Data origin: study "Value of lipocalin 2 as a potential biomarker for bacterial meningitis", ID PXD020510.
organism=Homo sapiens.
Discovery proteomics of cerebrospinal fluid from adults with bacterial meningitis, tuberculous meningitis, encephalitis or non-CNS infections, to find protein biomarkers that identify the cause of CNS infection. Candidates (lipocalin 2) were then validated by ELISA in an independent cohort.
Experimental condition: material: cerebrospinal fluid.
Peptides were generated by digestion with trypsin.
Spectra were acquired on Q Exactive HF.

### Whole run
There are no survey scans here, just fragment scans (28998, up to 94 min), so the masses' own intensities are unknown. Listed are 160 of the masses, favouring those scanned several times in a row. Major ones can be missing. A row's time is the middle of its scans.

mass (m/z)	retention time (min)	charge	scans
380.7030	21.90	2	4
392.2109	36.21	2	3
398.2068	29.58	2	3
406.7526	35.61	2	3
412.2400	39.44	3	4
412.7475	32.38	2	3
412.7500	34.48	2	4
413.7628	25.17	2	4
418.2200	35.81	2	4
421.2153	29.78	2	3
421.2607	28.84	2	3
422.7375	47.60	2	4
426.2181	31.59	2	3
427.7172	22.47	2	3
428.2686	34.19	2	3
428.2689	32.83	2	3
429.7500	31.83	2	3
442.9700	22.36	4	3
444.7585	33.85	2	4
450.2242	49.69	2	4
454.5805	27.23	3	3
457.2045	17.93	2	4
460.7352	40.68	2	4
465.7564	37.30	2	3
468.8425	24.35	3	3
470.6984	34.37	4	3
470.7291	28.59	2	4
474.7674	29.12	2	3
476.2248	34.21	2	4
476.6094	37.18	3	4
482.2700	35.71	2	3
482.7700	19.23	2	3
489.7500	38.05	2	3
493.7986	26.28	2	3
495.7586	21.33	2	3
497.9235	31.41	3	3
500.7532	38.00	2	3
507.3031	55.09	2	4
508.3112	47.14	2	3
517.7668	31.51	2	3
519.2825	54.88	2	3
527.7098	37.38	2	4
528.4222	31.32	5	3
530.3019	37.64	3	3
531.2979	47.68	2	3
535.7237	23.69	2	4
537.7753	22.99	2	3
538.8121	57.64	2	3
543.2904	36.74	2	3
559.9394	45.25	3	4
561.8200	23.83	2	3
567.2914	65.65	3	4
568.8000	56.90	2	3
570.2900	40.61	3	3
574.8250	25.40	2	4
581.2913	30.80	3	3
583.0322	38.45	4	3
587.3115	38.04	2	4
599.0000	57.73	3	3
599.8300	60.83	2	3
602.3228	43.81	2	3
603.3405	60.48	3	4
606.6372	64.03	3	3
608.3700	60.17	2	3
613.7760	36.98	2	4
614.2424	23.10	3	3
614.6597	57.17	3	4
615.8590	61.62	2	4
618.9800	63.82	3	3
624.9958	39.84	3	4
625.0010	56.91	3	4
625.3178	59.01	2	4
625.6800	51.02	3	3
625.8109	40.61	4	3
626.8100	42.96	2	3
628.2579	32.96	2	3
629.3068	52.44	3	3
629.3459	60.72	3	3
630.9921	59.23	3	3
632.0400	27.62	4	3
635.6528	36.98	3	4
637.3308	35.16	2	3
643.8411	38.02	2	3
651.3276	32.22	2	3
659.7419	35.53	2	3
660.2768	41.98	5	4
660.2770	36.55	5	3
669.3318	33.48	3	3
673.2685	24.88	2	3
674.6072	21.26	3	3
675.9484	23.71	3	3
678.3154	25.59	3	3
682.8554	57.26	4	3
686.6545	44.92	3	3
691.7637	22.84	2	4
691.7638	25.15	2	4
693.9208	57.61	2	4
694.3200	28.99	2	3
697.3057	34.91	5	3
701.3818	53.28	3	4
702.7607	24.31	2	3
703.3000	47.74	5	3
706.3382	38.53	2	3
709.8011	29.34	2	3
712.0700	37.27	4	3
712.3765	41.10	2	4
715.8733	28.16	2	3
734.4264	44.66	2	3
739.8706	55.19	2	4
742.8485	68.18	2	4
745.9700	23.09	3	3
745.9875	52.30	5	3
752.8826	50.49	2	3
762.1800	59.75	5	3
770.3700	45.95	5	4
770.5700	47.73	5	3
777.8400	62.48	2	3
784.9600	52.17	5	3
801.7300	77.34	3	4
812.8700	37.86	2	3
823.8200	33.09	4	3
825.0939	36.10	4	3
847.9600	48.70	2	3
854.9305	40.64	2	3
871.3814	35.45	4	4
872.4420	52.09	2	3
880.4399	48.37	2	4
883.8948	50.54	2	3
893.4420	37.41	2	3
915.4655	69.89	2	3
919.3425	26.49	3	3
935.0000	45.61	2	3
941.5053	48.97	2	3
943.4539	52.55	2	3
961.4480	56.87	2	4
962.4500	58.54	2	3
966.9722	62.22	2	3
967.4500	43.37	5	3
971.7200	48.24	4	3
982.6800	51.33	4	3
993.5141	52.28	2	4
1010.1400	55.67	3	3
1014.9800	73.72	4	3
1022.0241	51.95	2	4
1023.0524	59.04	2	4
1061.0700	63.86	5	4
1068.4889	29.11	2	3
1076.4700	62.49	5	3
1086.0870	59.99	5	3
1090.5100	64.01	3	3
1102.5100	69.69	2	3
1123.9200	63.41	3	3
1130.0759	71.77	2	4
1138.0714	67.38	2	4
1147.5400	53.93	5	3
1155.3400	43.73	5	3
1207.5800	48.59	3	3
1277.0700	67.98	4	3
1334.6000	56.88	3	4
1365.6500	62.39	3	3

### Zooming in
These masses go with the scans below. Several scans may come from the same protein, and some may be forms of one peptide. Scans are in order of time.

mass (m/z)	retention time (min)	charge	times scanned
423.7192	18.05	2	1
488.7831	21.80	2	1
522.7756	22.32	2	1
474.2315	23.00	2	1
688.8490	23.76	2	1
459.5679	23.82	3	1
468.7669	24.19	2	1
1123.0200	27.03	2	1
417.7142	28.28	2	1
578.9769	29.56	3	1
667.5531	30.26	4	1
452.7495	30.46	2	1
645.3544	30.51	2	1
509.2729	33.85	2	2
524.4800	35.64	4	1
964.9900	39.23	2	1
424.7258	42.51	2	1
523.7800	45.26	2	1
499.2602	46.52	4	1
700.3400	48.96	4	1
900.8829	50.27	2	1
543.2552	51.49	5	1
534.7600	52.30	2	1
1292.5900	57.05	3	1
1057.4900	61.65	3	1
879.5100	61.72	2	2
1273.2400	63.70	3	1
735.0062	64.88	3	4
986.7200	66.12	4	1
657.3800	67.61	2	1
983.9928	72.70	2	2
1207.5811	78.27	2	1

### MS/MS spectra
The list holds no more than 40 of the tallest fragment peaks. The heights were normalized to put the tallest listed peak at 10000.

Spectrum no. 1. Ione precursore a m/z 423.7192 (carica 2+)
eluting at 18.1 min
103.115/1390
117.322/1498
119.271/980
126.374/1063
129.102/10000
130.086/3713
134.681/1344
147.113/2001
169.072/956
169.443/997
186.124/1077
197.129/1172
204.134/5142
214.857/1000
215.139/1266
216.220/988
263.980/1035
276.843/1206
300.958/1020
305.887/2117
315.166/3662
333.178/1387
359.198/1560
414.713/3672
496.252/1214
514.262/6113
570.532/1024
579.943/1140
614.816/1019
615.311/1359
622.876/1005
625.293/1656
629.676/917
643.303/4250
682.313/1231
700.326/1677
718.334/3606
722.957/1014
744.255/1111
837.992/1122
Likeliest peptide: KSPNDTGK - 85%
Interpreted peaks: y1-H2O = 129.102 | y1-NH3 = 130.086 | y1 = 147.113 | y2-H2O = 186.124 | y2 = 204.134 | p-H2O 2+ = 414.713 | a6 = 615.311 | b6-H2O = 625.293 | b6 = 643.303 | b7-H2O = 682.313 | b7 = 700.326 | y7 = 718.334

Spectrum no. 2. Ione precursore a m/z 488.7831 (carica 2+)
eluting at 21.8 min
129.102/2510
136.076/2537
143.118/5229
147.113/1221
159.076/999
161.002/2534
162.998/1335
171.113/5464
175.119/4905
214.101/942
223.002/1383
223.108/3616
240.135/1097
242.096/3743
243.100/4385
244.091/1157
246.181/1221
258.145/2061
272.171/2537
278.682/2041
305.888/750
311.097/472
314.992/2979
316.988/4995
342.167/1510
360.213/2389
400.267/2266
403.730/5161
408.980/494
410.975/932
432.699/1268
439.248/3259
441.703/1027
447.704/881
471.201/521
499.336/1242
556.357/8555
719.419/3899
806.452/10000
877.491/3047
Likeliest peptide: VASYGVKPR - 99%
Interpreted peaks: Imm-Y = 136.076 | a2 = 143.118 | internal AS = 159.076 | b2 = 171.113 | y1 = 175.119 | b3-H2O = 240.135 | b3 = 258.145 | y2 = 272.171 | y5 2+ = 278.682 | y6 2+ = 360.213 | y3 = 400.267 | y7 2+ = 403.730 | y8 2+ = 439.248 | y4 = 499.336 | y5 = 556.357 | y6 = 719.419 | y7 = 806.452 | y8 = 877.491

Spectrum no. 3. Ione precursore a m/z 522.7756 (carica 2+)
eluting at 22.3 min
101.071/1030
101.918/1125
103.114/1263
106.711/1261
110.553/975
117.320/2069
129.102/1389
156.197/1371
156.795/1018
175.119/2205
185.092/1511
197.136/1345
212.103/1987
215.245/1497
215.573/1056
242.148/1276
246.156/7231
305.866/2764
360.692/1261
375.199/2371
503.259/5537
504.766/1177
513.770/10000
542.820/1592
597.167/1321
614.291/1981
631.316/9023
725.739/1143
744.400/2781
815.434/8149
Likeliest peptide: QTALQQEAR - 99%
Interpreted peaks: a1 = 101.071 | y1 = 175.119 | b2-H2O = 212.103 | internal LQ = 242.148 | y2 = 246.156 | y3 = 375.199 | y4 = 503.259 | p-H2O 2+ = 513.770 | y5-NH3 = 614.291 | y5 = 631.316 | y6 = 744.400 | y7 = 815.434

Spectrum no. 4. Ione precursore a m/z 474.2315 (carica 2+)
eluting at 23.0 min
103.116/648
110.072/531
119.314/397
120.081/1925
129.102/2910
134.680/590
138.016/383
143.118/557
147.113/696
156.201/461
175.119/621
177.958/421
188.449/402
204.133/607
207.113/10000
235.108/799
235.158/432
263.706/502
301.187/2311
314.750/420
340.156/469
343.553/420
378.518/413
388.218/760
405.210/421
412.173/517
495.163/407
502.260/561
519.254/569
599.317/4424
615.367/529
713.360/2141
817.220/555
Likeliest peptide: SFNPNSPGK - 99%
Interpreted peaks: Imm-F = 120.081 | y1-H2O = 129.102 | y1 = 147.113 | y2 = 204.133 | a2 = 207.113 | b2 = 235.108 | y3 = 301.187 | y4 = 388.218 | y5 = 502.260 | y6 = 599.317 | y7 = 713.360

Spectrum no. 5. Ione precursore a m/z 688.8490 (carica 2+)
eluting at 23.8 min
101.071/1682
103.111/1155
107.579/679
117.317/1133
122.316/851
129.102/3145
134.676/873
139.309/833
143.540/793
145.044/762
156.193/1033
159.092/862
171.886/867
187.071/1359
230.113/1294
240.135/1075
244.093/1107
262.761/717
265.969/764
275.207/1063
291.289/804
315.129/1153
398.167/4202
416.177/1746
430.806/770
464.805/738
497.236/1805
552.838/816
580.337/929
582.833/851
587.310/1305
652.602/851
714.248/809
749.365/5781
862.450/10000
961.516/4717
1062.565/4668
Likeliest peptide: ADQTVLTEDEKK - 99%
Interpreted peaks: Imm-Q = 101.071 | y1-H2O = 129.102 | b2 = 187.071 | internal QT = 230.113 | internal DQ = 244.093 | y2 = 275.207 | b3 = 315.129 | b4-H2O = 398.167 | b4 = 416.177 | b5-H2O = 497.236 | y6 = 749.365 | y7 = 862.450 | y8 = 961.516 | y9 = 1062.565

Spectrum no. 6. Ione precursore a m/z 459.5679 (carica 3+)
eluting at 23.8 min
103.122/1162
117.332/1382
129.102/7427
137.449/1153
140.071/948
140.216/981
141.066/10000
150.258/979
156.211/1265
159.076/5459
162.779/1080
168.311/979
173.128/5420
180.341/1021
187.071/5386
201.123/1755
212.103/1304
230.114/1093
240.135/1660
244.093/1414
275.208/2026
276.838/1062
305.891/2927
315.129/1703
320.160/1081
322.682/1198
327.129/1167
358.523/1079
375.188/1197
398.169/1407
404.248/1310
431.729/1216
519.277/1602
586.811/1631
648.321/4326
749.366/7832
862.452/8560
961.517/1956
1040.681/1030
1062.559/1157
Same neutral mass as scan 5, at another charge and at about the same time. Recurring here: that scan's b2, b3, y2, y6, y7, y8 and y9.
Likeliest peptide: ADQTVLTEDEKK - 99%
Interpreted peaks: y1-H2O = 129.102 | a2 = 159.076 | internal TV-CO = 173.128 | b2 = 187.071 | internal TV = 201.123 | internal QT-H2O = 212.103 | internal QT = 230.114 | internal DQ = 244.093 | y2 = 275.208 | b3 = 315.129 | y6 2+ = 375.188 | b4-H2O = 398.169 | y3 = 404.248 | y7 2+ = 431.729 | y4 = 519.277 | y10-H2O 2+ = 586.811 | y5 = 648.321 | y6 = 749.366 | y7 = 862.452 | y8 = 961.517 | y9 = 1062.559

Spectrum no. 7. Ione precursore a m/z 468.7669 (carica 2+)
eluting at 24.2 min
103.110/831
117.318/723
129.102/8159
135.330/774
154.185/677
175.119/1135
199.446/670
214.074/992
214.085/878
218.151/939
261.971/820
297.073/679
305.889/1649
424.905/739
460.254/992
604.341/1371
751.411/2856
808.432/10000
Likeliest peptide: KGFTSLQR - 99%
Interpreted peaks: y1 = 175.119 | p-NH3 2+ = 460.254 | y5 = 604.341 | y6 = 751.411 | y7 = 808.432

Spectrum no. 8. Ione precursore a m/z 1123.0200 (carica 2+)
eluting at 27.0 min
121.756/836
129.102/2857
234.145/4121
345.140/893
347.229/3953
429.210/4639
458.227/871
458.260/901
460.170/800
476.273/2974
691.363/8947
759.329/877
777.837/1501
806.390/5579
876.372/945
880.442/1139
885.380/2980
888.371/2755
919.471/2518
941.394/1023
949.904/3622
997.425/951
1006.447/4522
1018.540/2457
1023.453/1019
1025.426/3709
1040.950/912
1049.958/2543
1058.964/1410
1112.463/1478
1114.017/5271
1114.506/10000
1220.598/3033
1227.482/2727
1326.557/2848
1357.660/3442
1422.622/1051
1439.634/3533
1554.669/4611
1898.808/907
Likeliest peptide: KANDESNEHSDVIDSQELSK - 99%
Interpreted peaks: y1-H2O = 129.102 | y2 = 234.145 | internal SQE = 345.140 | y3 = 347.229 | b4 = 429.210 | internal SQEL = 458.227 | y4-H2O = 458.260 | internal ESNE = 460.170 | y4 = 476.273 | y6 = 691.363 | b7 = 759.329 | b14 2+ = 777.837 | y7 = 806.390 | b16-H2O 2+ = 876.372 | b16 2+ = 885.380 | b8 = 888.371 | y8 = 919.471 | b17-NH3 2+ = 941.394 | b17 2+ = 949.904 | b18 2+ = 1006.447 | y9 = 1018.540 | y18 2+ = 1023.453 | b9 = 1025.426 | b19-H2O 2+ = 1040.950 | b19 2+ = 1049.958 | y19 2+ = 1058.964 | b10 = 1112.463 | p-H2O 2+ = 1114.017 | p-NH3 2+ = 1114.506 | y11 = 1220.598 | b11 = 1227.482 | b12 = 1326.557 | y12 = 1357.660 | b13-NH3 = 1422.622 | b13 = 1439.634 | b14 = 1554.669 | b17 = 1898.808

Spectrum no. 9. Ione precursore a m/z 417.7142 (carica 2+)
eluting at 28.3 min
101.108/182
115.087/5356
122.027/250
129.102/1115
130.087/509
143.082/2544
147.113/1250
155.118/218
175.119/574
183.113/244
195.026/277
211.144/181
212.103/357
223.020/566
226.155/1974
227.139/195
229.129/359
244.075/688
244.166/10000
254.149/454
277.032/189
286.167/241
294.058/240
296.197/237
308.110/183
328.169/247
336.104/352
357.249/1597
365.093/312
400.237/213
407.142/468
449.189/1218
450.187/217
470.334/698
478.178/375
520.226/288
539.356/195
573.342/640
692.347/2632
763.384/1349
Likeliest peptide: AAC[+119.0041]LLPK - 40%
Interpreted peaks: Imm-K = 101.108 | a2 = 115.087 | y1-H2O = 129.102 | y1-NH3 = 130.087 | b2 = 143.082 | y1 = 147.113 | internal LP = 211.144 | y2-H2O = 226.155 | y2-NH3 = 227.139 | y2 = 244.166 | internal AC[+119.0041] = 294.058 | internal C[+119.0041]L-CO = 308.110 | internal C[+119.0041]L = 336.104 | y3 = 357.249 | b3 = 365.093 | internal AC[+119.0041]L = 407.142 | internal C[+119.0041]LL = 449.189 | a4 = 450.187 | y4 = 470.334 | b4 = 478.178 | internal AC[+119.0041]LL = 520.226 | y5 = 692.347 | y6 = 763.384

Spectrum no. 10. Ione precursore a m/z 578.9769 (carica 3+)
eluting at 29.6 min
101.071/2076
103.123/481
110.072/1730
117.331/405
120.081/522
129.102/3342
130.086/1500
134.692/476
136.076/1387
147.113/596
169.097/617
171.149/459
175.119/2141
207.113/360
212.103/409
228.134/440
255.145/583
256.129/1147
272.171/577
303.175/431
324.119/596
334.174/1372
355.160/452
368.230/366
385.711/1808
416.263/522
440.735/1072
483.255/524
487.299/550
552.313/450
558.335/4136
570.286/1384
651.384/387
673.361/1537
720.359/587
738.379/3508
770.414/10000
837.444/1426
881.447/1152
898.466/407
Likeliest peptide: GEKPASPAVQPDAALQR - 99%
Interpreted peaks: Imm-Q = 101.071 | internal PA = 169.097 | y1 = 175.119 | internal VQ = 228.134 | internal PAS = 256.129 | y2 = 303.175 | b7 2+ = 334.174 | internal PDAA = 355.160 | y7 2+ = 385.711 | y3 = 416.263 | y8-H2O 2+ = 440.735 | b5 = 483.255 | y4 = 487.299 | y5 = 558.335 | b6 = 570.286 | y6 = 673.361 | b8-H2O = 720.359 | b8 = 738.379 | y7 = 770.414 | b9 = 837.444 | y8-NH3 = 881.447 | y8 = 898.466

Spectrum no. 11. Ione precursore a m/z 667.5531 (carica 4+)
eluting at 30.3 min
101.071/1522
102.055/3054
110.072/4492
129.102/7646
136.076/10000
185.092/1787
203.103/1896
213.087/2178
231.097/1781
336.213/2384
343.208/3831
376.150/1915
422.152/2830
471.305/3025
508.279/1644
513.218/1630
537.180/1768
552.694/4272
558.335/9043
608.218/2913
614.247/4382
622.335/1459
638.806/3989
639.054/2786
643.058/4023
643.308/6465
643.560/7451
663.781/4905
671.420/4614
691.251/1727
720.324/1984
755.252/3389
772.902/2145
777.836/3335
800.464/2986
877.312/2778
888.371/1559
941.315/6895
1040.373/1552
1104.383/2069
Likeliest peptide: KANDESNEHSDVIDSQELSKVS[Phospho]R - 98%
Interpreted peaks: Imm-Q = 101.071 | Imm-E = 102.055 | Imm-H = 110.072 | y6-H3PO4 2+ = 336.213 | y3-H3PO4 = 343.208 | y4-H3PO4 = 471.305 | y9-H3PO4 2+ = 508.279 | b9 2+ = 513.218 | y5-H3PO4 = 558.335 | b11 2+ = 614.247 | y11-H3PO4 2+ = 622.335 | p-H3PO4 4+ = 643.058 | p-H3PO4 4+ iso1 = 643.308 | p-H3PO4 4+ iso2 = 643.560 | b12 2+ = 663.781 | y6-H3PO4 = 671.420 | b13 2+ = 720.324 | y14-H3PO4 2+ = 772.902 | b14 2+ = 777.836 | y7-H3PO4 = 800.464 | b8 = 888.371

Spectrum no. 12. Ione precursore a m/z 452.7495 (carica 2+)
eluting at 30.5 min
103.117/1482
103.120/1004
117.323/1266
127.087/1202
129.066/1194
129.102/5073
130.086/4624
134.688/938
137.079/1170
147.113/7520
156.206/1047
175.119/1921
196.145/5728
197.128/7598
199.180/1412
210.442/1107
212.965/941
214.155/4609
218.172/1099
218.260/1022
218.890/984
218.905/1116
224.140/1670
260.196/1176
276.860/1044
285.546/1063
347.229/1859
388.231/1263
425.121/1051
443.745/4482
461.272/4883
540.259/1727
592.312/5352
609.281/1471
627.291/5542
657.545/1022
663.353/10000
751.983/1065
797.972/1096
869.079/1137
Likeliest peptide: QLAMNSIK - 99%
Interpreted peaks: y1-H2O = 129.102 | y1-NH3 = 130.086 | y1 = 147.113 | a2 = 214.155 | b2-H2O = 224.140 | y2 = 260.196 | y3 = 347.229 | p-H2O 2+ = 443.745 | y4 = 461.272 | b5-H2O = 540.259 | y5 = 592.312 | b6-H2O = 627.291 | y6 = 663.353

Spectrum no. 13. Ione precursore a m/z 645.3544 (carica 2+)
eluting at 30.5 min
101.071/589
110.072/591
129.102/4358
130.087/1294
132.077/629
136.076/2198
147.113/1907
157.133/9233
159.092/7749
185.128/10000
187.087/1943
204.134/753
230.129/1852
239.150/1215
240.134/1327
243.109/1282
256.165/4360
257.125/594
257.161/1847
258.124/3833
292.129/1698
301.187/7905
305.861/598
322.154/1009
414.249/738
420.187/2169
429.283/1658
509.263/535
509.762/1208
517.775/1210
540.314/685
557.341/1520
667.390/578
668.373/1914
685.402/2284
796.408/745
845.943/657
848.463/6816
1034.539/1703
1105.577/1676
Likeliest peptide: ALAWYQQKPGK - 99%
Interpreted peaks: Imm-Q = 101.071 | y1-H2O = 129.102 | y1-NH3 = 130.087 | Imm-Y = 136.076 | y1 = 147.113 | a2 = 157.133 | Imm-W = 159.092 | b2 = 185.128 | y2 = 204.134 | internal AW-CO = 230.129 | b3 = 256.165 | internal QQ = 257.125 | internal QK = 257.161 | internal AW = 258.124 | internal YQ = 292.129 | y3 = 301.187 | internal YQQ = 420.187 | y4 = 429.283 | y8-NH3 2+ = 509.263 | y8 2+ = 517.775 | y5-NH3 = 540.314 | y5 = 557.341 | y6-NH3 = 668.373 | y6 = 685.402 | y7 = 848.463 | y8 = 1034.539 | y9 = 1105.577

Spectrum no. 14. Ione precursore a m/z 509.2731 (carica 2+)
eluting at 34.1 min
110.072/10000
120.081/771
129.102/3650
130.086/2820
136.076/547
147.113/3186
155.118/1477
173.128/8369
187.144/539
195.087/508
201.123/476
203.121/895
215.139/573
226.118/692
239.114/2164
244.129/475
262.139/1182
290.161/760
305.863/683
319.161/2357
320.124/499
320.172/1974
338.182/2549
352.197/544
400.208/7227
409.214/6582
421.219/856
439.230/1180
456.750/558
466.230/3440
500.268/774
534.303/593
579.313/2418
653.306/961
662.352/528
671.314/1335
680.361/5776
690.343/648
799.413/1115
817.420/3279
Likeliest peptide: SLHTLFGDK - 99%
Interpreted peaks: Imm-H = 110.072 | Imm-F = 120.081 | y1-H2O = 129.102 | y1-NH3 = 130.086 | y1 = 147.113 | a2 = 173.128 | internal TL-CO = 187.144 | b2 = 201.123 | internal TL = 215.139 | internal HT = 239.114 | y2-H2O = 244.129 | y2 = 262.139 | y5 2+ = 290.161 | y3 = 319.161 | internal FGD = 320.124 | b3-H2O = 320.172 | b3 = 338.182 | internal LHT = 352.197 | y7-H2O 2+ = 400.208 | y7 2+ = 409.214 | b4-H2O = 421.219 | b4 = 439.230 | y8-H2O 2+ = 456.750 | y4 = 466.230 | p-H2O 2+ = 500.268 | b5-H2O = 534.303 | y5 = 579.313 | y6-H2O = 662.352 | y6 = 680.361 | y7-H2O = 799.413 | y7 = 817.420

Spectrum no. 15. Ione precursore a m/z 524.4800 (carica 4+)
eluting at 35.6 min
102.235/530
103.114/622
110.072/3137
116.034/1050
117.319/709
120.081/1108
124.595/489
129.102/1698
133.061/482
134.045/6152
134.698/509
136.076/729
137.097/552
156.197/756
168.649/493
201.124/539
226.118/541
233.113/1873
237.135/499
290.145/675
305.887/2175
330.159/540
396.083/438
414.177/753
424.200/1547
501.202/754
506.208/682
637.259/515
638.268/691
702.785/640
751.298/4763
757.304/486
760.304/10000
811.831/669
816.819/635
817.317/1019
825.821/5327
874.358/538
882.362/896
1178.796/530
Likeliest peptide: EFHSHEFHSHEDMLVVD - 99%
Interpreted peaks: Imm-H = 110.072 | y1-H2O = 116.034 | Imm-F = 120.081 | y1 = 134.045 | y2 = 233.113 | b3 = 414.177 | b4 = 501.202 | b5 = 638.268 | b11 2+ = 702.785 | b12-H2O 2+ = 751.298 | b12 2+ = 760.304 | b13-H2O 2+ = 816.819 | b13-H2O 2+ iso1 = 817.317 | b13 2+ = 825.821 | b14 2+ = 882.362

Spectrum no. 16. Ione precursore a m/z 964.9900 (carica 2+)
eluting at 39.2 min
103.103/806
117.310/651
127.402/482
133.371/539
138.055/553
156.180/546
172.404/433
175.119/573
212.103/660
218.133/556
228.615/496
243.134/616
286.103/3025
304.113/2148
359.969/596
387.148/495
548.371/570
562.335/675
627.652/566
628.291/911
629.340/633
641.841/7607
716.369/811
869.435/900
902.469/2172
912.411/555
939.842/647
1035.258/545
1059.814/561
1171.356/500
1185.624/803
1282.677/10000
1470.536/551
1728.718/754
Likeliest peptide: CSREGIPWPEQQRVSR picked at isotope +1 - 75%
Interpreted peaks: y1 = 175.119 | b6-H2O = 628.291 | y10 2+ = 641.841 | b8-NH3 = 912.411 | y9 = 1185.624 | y10 = 1282.677

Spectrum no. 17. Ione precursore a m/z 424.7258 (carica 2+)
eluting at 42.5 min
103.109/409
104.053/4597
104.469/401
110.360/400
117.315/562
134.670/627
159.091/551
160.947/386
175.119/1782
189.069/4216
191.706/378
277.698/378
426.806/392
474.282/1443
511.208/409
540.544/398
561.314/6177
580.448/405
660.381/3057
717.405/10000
Likeliest peptide: MGVSWIR - 99%
Interpreted peaks: Imm-M = 104.053 | Imm-W = 159.091 | y1 = 175.119 | b2 = 189.069 | y3 = 474.282 | y4 = 561.314 | y5 = 660.381 | y6 = 717.405

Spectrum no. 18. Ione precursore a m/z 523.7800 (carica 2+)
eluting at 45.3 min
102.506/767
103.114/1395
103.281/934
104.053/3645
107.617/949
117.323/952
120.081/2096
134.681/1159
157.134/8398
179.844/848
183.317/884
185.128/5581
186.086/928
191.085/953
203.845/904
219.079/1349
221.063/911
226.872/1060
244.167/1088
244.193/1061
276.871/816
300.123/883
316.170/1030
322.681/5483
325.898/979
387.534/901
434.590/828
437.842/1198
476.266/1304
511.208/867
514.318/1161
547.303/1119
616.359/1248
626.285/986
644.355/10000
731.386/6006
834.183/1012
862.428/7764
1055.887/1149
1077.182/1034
Likeliest peptide: ALMSPAGMLR - 99%
Interpreted peaks: Imm-M = 104.053 | a2 = 157.134 | b2 = 185.128 | internal MS-CO = 191.085 | internal MS = 219.079 | b3 = 316.170 | y6 2+ = 322.681 | y4 = 476.266 | y5 = 547.303 | y6 = 644.355 | y7 = 731.386 | y8 = 862.428

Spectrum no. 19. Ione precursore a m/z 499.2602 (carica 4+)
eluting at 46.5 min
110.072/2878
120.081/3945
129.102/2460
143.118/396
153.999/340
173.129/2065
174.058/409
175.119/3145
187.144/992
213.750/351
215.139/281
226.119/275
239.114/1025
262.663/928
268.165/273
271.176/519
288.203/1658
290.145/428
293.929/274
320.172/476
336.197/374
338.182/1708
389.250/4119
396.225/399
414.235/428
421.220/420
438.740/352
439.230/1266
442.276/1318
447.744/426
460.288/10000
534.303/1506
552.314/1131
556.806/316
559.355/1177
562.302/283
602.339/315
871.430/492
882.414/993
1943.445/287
Likeliest peptide: SLHTLFGDKLC[+119.0041]TVATLR - 40%
Interpreted peaks: Imm-H = 110.072 | Imm-F = 120.081 | a2 = 173.129 | y1 = 175.119 | internal TL-CO = 187.144 | internal TL = 215.139 | internal HT = 239.114 | y2-NH3 = 271.176 | y2 = 288.203 | b3-H2O = 320.172 | b3 = 338.182 | y3 = 389.250 | internal GDKL = 414.235 | b4-H2O = 421.220 | b4 = 439.230 | y4-H2O = 442.276 | y4 = 460.288 | b5-H2O = 534.303 | b5 = 552.314 | b10 2+ = 556.806 | y5 = 559.355 | y9 2+ = 562.302 | b8 = 871.430 | y7 = 882.414

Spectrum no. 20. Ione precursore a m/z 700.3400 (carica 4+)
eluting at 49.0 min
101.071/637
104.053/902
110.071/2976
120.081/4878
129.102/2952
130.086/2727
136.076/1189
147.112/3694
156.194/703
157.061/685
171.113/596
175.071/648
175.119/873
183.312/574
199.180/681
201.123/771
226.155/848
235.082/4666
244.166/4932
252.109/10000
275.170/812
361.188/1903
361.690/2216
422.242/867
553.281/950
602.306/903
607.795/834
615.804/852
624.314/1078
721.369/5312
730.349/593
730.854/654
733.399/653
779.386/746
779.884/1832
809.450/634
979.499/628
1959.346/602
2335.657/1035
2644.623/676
Likeliest peptide: NHPVATLMATGHPMVISSDDPAMFGAK picked at isotope +3 - 90%
Interpreted peaks: Imm-M = 104.053 | Imm-H = 110.071 | Imm-F = 120.081 | y1-H2O = 129.102 | y1-NH3 = 130.086 | y1 = 147.112 | internal SS-H2O = 157.061 | internal VA = 171.113 | internal SS = 175.071 | y2-NH3 = 201.123 | b2-NH3 = 235.082 | b2 = 252.109 | y3 = 275.170 | y7 2+ = 361.188 | y7 2+ iso1 = 361.690 | y4 = 422.242 | y5 = 553.281 | b6-H2O = 602.306 | b12 2+ = 615.804 | y6 = 624.314 | y7 = 721.369 | b7 = 733.399 | b15 2+ = 779.386 | b15 2+ iso1 = 779.884

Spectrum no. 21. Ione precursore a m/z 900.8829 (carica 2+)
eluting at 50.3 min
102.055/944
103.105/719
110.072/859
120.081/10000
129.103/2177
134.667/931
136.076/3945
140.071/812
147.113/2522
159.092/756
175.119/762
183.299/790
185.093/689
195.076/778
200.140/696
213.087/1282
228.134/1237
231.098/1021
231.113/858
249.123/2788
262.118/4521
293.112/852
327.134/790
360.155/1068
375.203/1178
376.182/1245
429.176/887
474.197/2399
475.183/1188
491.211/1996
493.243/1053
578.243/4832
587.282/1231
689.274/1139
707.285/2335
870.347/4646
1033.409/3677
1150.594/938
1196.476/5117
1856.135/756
Likeliest peptide: ETFNLYYYESDNDK - 99%
Interpreted peaks: a1 = 102.055 | Imm-F = 120.081 | y1-H2O = 129.103 | Imm-Y = 136.076 | y1 = 147.113 | internal NL-CO = 200.140 | b2-H2O = 213.087 | internal NL = 228.134 | b2 = 231.098 | internal TF-H2O = 231.113 | internal TF = 249.123 | internal FN = 262.118 | internal YE = 293.112 | internal YY = 327.134 | b3-H2O = 360.155 | internal FNL = 375.203 | y3 = 376.182 | b4-H2O = 474.197 | b4-NH3 = 475.183 | y4 = 491.211 | y5 = 578.243 | b5-H2O = 587.282 | y6-H2O = 689.274 | y6 = 707.285 | y7 = 870.347 | y8 = 1033.409 | y9 = 1196.476

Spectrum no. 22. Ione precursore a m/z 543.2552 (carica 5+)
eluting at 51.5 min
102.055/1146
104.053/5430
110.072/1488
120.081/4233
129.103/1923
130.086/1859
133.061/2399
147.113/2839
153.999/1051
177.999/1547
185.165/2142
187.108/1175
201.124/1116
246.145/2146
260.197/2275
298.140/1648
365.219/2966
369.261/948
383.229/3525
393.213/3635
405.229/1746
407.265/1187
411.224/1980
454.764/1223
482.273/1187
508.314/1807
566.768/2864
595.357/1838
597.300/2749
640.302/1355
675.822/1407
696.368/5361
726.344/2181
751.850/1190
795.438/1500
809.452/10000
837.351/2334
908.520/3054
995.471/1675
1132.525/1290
Likeliest peptide: LVRPEVDVMC[+119.0041]TAFHDNEETFLK - 40%
Interpreted peaks: Imm-E = 102.055 | Imm-M = 104.053 | Imm-H = 110.072 | Imm-F = 120.081 | y1-H2O = 129.103 | y1-NH3 = 130.086 | y1 = 147.113 | a2 = 185.165 | y4-NH3 2+ = 246.145 | y2 = 260.197 | b3 = 369.261 | b7 2+ = 405.229 | y3 = 407.265 | b8 2+ = 454.764 | internal VRPE = 482.273 | y4 = 508.314 | y9 2+ = 566.768 | b5 = 595.357 | y10 2+ = 640.302 | y11 2+ = 675.822 | y12 2+ = 726.344 | b7 = 809.452 | y13 2+ = 837.351 | b8 = 908.520 | y8 = 995.471 | y9 = 1132.525

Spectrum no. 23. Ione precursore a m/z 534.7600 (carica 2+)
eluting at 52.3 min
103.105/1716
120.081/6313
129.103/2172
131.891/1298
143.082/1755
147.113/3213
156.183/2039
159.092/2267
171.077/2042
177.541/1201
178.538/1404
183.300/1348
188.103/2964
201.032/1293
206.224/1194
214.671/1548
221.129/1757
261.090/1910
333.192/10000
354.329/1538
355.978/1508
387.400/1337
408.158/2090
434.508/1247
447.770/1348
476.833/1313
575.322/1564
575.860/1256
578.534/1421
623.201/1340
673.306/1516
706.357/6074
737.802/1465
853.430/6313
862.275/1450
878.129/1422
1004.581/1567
Likeliest peptide: NTFMEIWK - 99%
Interpreted peaks: Imm-F = 120.081 | y1-H2O = 129.103 | y1 = 147.113 | Imm-W = 159.092 | a2 = 188.103 | internal ME = 261.090 | y2 = 333.192 | internal FME = 408.158 | y4 = 575.322 | y5 = 706.357 | y6 = 853.430

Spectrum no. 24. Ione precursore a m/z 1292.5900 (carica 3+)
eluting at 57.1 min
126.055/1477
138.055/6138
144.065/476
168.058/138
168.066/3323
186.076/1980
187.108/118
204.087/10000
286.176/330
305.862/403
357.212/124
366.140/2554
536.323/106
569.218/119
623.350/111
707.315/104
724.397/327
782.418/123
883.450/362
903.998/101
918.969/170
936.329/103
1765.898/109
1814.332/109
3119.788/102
Likeliest peptide: none found

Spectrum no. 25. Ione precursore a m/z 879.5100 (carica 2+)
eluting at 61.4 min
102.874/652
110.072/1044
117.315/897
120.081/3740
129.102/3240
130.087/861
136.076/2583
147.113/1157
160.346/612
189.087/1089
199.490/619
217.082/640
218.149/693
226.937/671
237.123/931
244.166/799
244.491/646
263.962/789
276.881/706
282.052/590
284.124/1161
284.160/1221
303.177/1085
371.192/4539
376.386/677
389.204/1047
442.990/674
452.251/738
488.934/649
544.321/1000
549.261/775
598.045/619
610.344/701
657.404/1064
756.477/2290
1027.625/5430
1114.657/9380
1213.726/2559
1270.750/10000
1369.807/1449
Likeliest peptide: STLSVGVSGTLVLLQGAR - 99%
Interpreted peaks: b2 = 189.087 | b3-H2O = 284.160 | y3 = 303.177 | b4-H2O = 371.192 | b4 = 389.204 | y5 = 544.321 | y6 = 657.404 | y7 = 756.477 | y10 = 1027.625 | y11 = 1114.657 | y12 = 1213.726 | y13 = 1270.750 | y14 = 1369.807

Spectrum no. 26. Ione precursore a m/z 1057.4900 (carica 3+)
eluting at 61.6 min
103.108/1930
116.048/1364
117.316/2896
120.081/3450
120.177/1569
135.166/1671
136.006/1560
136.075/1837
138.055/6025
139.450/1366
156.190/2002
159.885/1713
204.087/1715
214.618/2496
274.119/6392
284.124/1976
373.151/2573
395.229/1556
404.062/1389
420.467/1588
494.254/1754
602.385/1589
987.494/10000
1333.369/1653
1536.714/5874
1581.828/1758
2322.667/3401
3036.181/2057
Likeliest peptide: no reliable match

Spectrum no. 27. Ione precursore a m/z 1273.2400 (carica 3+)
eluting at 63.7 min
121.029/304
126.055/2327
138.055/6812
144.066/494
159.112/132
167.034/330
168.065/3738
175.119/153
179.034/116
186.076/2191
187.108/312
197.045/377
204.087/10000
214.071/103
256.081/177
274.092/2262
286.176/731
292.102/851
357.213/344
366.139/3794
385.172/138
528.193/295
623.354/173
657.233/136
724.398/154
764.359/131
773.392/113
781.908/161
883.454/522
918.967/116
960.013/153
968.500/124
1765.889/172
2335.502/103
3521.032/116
Likeliest peptide: none found

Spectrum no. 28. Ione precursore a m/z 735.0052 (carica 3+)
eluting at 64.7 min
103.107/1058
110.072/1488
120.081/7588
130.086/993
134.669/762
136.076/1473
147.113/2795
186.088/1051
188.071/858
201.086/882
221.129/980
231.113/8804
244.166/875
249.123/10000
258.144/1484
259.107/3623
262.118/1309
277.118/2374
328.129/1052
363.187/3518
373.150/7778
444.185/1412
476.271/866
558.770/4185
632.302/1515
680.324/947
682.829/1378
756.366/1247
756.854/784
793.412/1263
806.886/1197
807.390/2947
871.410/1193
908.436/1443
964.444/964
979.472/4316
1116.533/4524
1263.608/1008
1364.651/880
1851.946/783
Likeliest peptide: EFNAETFTFHADICTLSEK - 90%
Interpreted peaks: Imm-H = 110.072 | Imm-F = 120.081 | y1-NH3 = 130.086 | y1 = 147.113 | internal NA = 186.088 | internal AE = 201.086 | a2 = 249.123 | y2-H2O = 258.144 | b2-H2O = 259.107 | internal FN = 262.118 | b2 = 277.118 | y3 = 363.187 | b3-H2O = 373.150 | b4-H2O = 444.185 | y4 = 476.271 | y10 2+ = 558.770 | y11 2+ = 632.302 | y6 = 680.324 | y12 2+ = 682.829 | y13 2+ = 756.366 | y7 = 793.412 | y14 2+ = 806.886 | y15 2+ = 871.410 | y8 = 908.436 | y9 = 979.472 | y10 = 1116.533 | y11 = 1263.608 | y12 = 1364.651

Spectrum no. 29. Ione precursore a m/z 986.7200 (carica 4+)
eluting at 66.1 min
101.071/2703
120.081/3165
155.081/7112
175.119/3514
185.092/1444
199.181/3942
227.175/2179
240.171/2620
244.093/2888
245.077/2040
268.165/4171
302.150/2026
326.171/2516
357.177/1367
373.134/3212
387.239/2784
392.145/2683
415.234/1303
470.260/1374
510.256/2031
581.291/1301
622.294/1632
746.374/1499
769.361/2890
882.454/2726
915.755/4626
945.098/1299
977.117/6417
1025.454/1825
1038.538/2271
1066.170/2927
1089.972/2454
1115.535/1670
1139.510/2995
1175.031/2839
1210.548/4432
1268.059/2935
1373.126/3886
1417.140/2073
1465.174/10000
Likeliest peptide: LLQDEFPGIPSPLDAAVECHRGECQAEGVLFFQGDR - 60%
Interpreted peaks: Imm-Q = 101.071 | Imm-F = 120.081 | y1 = 175.119 | a2 = 199.181 | b2 = 227.175 | internal PGI = 268.165 | internal FPG = 302.150 | internal PLD = 326.171 | internal LQD = 357.177 | internal QDE = 373.134 | internal DEF = 392.145 | internal FPGI = 415.234 | b4 = 470.260 | internal PSPLD = 510.256 | b5-H2O = 581.291 | y5 = 622.294 | b6 = 746.374 | y6 = 769.361 | y7 = 882.454 | y9 = 1038.538

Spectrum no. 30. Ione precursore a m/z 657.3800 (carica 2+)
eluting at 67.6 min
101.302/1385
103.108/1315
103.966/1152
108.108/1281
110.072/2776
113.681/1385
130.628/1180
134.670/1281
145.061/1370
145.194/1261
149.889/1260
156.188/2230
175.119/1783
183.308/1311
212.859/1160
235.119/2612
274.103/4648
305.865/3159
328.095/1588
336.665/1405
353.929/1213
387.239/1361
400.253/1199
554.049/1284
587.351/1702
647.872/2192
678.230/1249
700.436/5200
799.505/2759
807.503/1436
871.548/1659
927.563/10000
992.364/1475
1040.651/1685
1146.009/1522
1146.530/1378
Likeliest peptide: SGELGAVIEGLLR - 90%
Interpreted peaks: b2 = 145.061 | y1 = 175.119 | b3 = 274.103 | y7 2+ = 400.253 | y5 = 587.351 | y6 = 700.436 | y7 = 799.505 | y9 = 927.563 | y10 = 1040.651

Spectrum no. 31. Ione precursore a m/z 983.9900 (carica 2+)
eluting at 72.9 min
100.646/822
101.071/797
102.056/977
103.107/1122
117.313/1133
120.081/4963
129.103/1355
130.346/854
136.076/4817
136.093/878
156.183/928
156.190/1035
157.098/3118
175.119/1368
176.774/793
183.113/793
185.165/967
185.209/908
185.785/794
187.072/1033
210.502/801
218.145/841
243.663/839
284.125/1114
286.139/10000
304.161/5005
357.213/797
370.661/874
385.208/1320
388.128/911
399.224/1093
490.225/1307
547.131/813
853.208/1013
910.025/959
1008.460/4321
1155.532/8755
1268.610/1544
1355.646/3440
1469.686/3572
Likeliest peptide: VGEVLNSIFFELEADER - 99%
Interpreted peaks: Imm-E = 102.056 | Imm-F = 120.081 | a2 = 129.103 | b2 = 157.098 | y1 = 175.119 | internal GE = 187.072 | b3 = 286.139 | y2 = 304.161 | a4 = 357.213 | b4 = 385.208 | internal GEVL = 399.224 | y4 = 490.225 | y8 = 1008.460 | y9 = 1155.532 | y10 = 1268.610 | y11 = 1355.646 | y12 = 1469.686

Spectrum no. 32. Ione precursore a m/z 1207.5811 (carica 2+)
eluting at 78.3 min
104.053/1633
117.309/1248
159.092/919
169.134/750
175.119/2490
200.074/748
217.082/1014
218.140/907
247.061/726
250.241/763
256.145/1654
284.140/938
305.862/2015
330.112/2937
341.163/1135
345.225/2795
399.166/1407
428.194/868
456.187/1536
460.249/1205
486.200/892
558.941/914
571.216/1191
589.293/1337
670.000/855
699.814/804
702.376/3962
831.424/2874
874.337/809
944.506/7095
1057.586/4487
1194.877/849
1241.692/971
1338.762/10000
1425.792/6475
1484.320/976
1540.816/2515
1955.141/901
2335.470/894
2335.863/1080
Likeliest peptide: DTMADGPWDSPALILELEDAVR - 99%
Interpreted peaks: Imm-M = 104.053 | Imm-W = 159.092 | y1 = 175.119 | b2 = 217.082 | internal PW-CO = 256.145 | internal PW = 284.140 | b3-H2O = 330.112 | internal GPW = 341.163 | y3 = 345.225 | internal PWD = 399.166 | internal DGPW = 456.187 | y4 = 460.249 | internal PWDS = 486.200 | y5 = 589.293 | y6 = 702.376 | y7 = 831.424 | b8 = 874.337 | y8 = 944.506 | y9 = 1057.586 | y12 = 1338.762 | y13 = 1425.792 | y14 = 1540.816

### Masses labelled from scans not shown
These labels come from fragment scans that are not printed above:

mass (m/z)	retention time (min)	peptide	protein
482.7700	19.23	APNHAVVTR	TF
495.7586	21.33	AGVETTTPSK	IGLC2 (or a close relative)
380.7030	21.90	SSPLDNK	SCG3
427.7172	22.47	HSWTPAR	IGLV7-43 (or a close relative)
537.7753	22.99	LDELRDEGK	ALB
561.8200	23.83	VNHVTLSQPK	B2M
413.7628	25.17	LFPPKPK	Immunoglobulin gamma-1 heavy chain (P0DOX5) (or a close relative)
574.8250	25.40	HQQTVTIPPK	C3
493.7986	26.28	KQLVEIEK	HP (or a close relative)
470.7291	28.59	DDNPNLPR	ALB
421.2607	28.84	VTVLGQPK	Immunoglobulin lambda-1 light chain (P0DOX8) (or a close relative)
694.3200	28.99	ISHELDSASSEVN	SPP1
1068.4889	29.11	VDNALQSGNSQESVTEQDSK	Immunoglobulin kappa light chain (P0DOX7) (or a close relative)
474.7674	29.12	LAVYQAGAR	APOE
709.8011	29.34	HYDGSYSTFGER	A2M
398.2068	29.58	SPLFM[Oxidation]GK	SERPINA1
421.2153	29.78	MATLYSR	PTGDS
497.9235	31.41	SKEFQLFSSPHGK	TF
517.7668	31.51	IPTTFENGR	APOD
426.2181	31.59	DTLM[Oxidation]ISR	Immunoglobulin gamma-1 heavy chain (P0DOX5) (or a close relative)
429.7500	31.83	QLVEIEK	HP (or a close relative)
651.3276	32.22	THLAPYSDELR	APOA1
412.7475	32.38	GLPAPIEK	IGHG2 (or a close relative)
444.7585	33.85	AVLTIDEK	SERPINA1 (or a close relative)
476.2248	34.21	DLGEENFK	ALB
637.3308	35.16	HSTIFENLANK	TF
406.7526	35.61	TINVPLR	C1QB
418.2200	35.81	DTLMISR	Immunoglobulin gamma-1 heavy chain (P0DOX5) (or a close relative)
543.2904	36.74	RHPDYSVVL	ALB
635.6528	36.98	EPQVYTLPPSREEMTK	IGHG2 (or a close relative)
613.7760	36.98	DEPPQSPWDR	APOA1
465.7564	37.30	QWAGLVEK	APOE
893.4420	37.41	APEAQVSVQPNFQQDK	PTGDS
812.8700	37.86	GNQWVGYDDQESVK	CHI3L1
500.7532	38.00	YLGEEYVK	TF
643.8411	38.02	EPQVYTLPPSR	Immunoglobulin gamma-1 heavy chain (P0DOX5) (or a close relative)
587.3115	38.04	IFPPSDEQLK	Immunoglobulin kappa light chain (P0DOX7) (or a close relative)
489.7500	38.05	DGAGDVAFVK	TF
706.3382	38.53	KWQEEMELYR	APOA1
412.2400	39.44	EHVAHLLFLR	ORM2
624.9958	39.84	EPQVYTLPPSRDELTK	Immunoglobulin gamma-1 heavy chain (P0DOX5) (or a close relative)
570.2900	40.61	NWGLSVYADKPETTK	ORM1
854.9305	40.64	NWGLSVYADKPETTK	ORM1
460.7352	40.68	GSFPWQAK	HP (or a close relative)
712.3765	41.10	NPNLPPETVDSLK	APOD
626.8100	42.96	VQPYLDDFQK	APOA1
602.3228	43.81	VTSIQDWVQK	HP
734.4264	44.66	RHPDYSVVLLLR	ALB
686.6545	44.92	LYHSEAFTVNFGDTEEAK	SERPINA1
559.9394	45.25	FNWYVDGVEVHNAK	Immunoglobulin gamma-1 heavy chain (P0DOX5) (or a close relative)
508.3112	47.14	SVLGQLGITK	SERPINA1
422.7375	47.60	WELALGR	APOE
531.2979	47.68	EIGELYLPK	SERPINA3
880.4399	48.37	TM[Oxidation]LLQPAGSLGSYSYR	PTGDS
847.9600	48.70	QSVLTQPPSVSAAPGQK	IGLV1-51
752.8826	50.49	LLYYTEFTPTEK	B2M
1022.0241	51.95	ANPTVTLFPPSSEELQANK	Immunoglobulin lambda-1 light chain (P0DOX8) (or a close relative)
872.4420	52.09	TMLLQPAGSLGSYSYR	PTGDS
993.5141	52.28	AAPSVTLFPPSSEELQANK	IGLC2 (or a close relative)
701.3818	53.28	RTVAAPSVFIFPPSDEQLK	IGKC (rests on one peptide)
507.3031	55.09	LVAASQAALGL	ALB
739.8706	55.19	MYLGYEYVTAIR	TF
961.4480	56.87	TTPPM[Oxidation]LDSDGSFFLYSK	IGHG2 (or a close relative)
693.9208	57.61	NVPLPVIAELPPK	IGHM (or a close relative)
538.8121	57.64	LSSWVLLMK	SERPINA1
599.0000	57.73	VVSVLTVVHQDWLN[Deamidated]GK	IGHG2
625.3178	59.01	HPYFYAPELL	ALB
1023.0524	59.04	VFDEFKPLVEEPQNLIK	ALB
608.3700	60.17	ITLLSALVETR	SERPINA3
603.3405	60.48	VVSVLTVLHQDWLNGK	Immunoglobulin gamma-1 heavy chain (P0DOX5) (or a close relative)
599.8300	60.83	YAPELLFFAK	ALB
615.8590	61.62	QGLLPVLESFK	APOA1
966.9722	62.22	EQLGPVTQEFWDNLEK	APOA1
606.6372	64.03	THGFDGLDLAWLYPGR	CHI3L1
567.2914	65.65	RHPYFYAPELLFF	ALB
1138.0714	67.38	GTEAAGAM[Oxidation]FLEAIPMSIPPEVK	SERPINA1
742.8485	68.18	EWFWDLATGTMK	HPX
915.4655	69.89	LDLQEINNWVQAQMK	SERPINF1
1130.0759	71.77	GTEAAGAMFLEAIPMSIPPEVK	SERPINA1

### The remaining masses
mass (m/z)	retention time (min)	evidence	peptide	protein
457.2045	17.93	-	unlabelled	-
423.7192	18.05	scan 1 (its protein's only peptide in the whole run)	KSPNDTGK	GPR179 (rests on one peptide)
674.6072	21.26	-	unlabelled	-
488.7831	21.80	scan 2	VASYGVKPR	CFB
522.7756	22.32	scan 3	QTALQQEAR	NPTXR
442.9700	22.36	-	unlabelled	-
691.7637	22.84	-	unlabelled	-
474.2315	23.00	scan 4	SFNPNSPGK	PON1
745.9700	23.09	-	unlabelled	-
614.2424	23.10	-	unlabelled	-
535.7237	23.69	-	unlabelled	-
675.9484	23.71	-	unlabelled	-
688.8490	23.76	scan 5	ADQTVLTEDEKK	CHGB
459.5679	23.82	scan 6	ADQTVLTEDEKK	CHGB
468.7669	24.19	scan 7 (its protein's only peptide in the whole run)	KGFTSLQR	SLITRK1 (rests on one peptide)
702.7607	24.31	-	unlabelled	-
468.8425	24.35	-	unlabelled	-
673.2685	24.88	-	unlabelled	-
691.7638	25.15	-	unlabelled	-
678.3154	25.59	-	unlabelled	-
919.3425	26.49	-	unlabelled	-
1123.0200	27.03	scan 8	KANDESNEHSDVIDSQELSK	SPP1
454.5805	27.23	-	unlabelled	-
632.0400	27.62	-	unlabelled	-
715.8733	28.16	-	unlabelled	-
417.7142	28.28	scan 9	AAC[+119.0041]LLPK (only a guess)	ALB, if the peptide is right
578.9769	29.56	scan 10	GEKPASPAVQPDAALQR	PTPRN
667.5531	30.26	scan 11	KANDESNEHSDVIDSQELSKVS[Phospho]R	SPP1
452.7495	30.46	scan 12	QLAMNSIK	ADA2
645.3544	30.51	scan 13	ALAWYQQKPGK	IGKV1D-13
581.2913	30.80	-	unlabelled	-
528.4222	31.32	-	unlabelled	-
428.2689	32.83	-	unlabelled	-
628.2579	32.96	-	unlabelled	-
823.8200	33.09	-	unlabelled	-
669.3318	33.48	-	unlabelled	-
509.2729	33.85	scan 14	SLHTLFGDK	ALB
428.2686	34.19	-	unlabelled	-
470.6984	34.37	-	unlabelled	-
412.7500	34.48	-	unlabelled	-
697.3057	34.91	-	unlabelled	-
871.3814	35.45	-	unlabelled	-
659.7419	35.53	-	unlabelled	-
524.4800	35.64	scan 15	EFHSHEFHSHEDMLVVD	SPP1
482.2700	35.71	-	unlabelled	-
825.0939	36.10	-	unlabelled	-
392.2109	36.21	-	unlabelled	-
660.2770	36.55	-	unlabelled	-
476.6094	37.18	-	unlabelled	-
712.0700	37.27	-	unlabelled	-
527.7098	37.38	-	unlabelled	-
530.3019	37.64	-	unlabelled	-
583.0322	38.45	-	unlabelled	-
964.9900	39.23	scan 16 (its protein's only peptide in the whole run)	CSREGIPWPEQQRVSR picked at isotope +1 (uncertain)	ICAM5, if the peptide is right (rests on one peptide)
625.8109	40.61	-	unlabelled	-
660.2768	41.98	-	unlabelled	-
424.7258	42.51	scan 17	MGVSWIR	IGHV2-26
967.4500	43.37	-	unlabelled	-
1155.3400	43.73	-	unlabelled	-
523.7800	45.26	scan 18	ALMSPAGMLR	ICOSLG
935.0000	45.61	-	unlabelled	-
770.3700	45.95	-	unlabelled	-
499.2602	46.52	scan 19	SLHTLFGDKLC[+119.0041]TVATLR (only a guess)	ALB, if the peptide is right
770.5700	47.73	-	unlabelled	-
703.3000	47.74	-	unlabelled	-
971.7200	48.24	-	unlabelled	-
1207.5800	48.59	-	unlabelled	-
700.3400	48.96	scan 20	NHPVATLMATGHPMVISSDDPAMFGAK picked at isotope +3	ADA2
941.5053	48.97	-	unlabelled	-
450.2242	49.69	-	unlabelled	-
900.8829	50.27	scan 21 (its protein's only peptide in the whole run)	ETFNLYYYESDNDK	EPHA4 (rests on one peptide)
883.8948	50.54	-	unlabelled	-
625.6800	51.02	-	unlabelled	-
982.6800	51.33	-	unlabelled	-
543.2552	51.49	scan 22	LVRPEVDVMC[+119.0041]TAFHDNEETFLK (only a guess)	ALB, if the peptide is right
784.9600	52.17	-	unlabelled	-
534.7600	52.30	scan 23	NTFMEIWK	ADA2
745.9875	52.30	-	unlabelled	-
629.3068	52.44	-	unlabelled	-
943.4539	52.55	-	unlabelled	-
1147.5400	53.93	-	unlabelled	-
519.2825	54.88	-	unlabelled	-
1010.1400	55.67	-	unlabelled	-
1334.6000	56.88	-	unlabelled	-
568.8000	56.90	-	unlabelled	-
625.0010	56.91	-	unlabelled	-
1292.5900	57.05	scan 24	unlabelled	-
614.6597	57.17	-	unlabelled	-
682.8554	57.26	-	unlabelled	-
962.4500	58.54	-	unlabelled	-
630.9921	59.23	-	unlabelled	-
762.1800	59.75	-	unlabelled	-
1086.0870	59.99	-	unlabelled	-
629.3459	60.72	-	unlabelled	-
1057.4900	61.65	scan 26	unlabelled	-
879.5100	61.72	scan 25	STLSVGVSGTLVLLQGAR	CD14
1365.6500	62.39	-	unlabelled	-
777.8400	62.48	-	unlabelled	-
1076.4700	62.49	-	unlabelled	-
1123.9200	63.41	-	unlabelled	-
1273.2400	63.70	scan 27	unlabelled	-
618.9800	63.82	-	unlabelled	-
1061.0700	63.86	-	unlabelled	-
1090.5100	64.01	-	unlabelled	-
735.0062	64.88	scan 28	EFNAETFTFHADICTLSEK	ALB
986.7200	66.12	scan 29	LLQDEFPGIPSPLDAAVECHRGECQAEGVLFFQGDR (uncertain)	HPX, if the peptide is right
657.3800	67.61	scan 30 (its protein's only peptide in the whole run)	SGELGAVIEGLLR	ICAM5 (rests on one peptide)
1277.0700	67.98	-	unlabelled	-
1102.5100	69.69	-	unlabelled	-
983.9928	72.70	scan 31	VGEVLNSIFFELEADER	AGT
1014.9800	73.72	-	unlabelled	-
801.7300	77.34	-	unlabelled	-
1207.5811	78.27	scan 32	DTMADGPWDSPALILELEDAVR	NPTXR

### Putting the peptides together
- Scans 3 and 32: 2 peptides of Neuronal pentraxin receptor (NPTXR, O95502). These scans cover residues 135-143 and 177-198 of its 500 residues.
- Scans 8, 11 and 15: 3 peptides of Osteopontin (SPP1, P10451). These scans cover residues 249-288 of its 314 residues.
- Scans 12, 20 and 23: 3 peptides of Adenosine deaminase 2 (ADA2, Q9NZK5). These scans cover residues 423-449, 474-481 and 491-498 of its 511 residues.
- Scans 14 and 28: 2 peptides of Albumin (ALB, P02768). These scans cover residues 89-97 and 525-543 of its 609 residues. Scans 9, 19 and 22 may belong here too.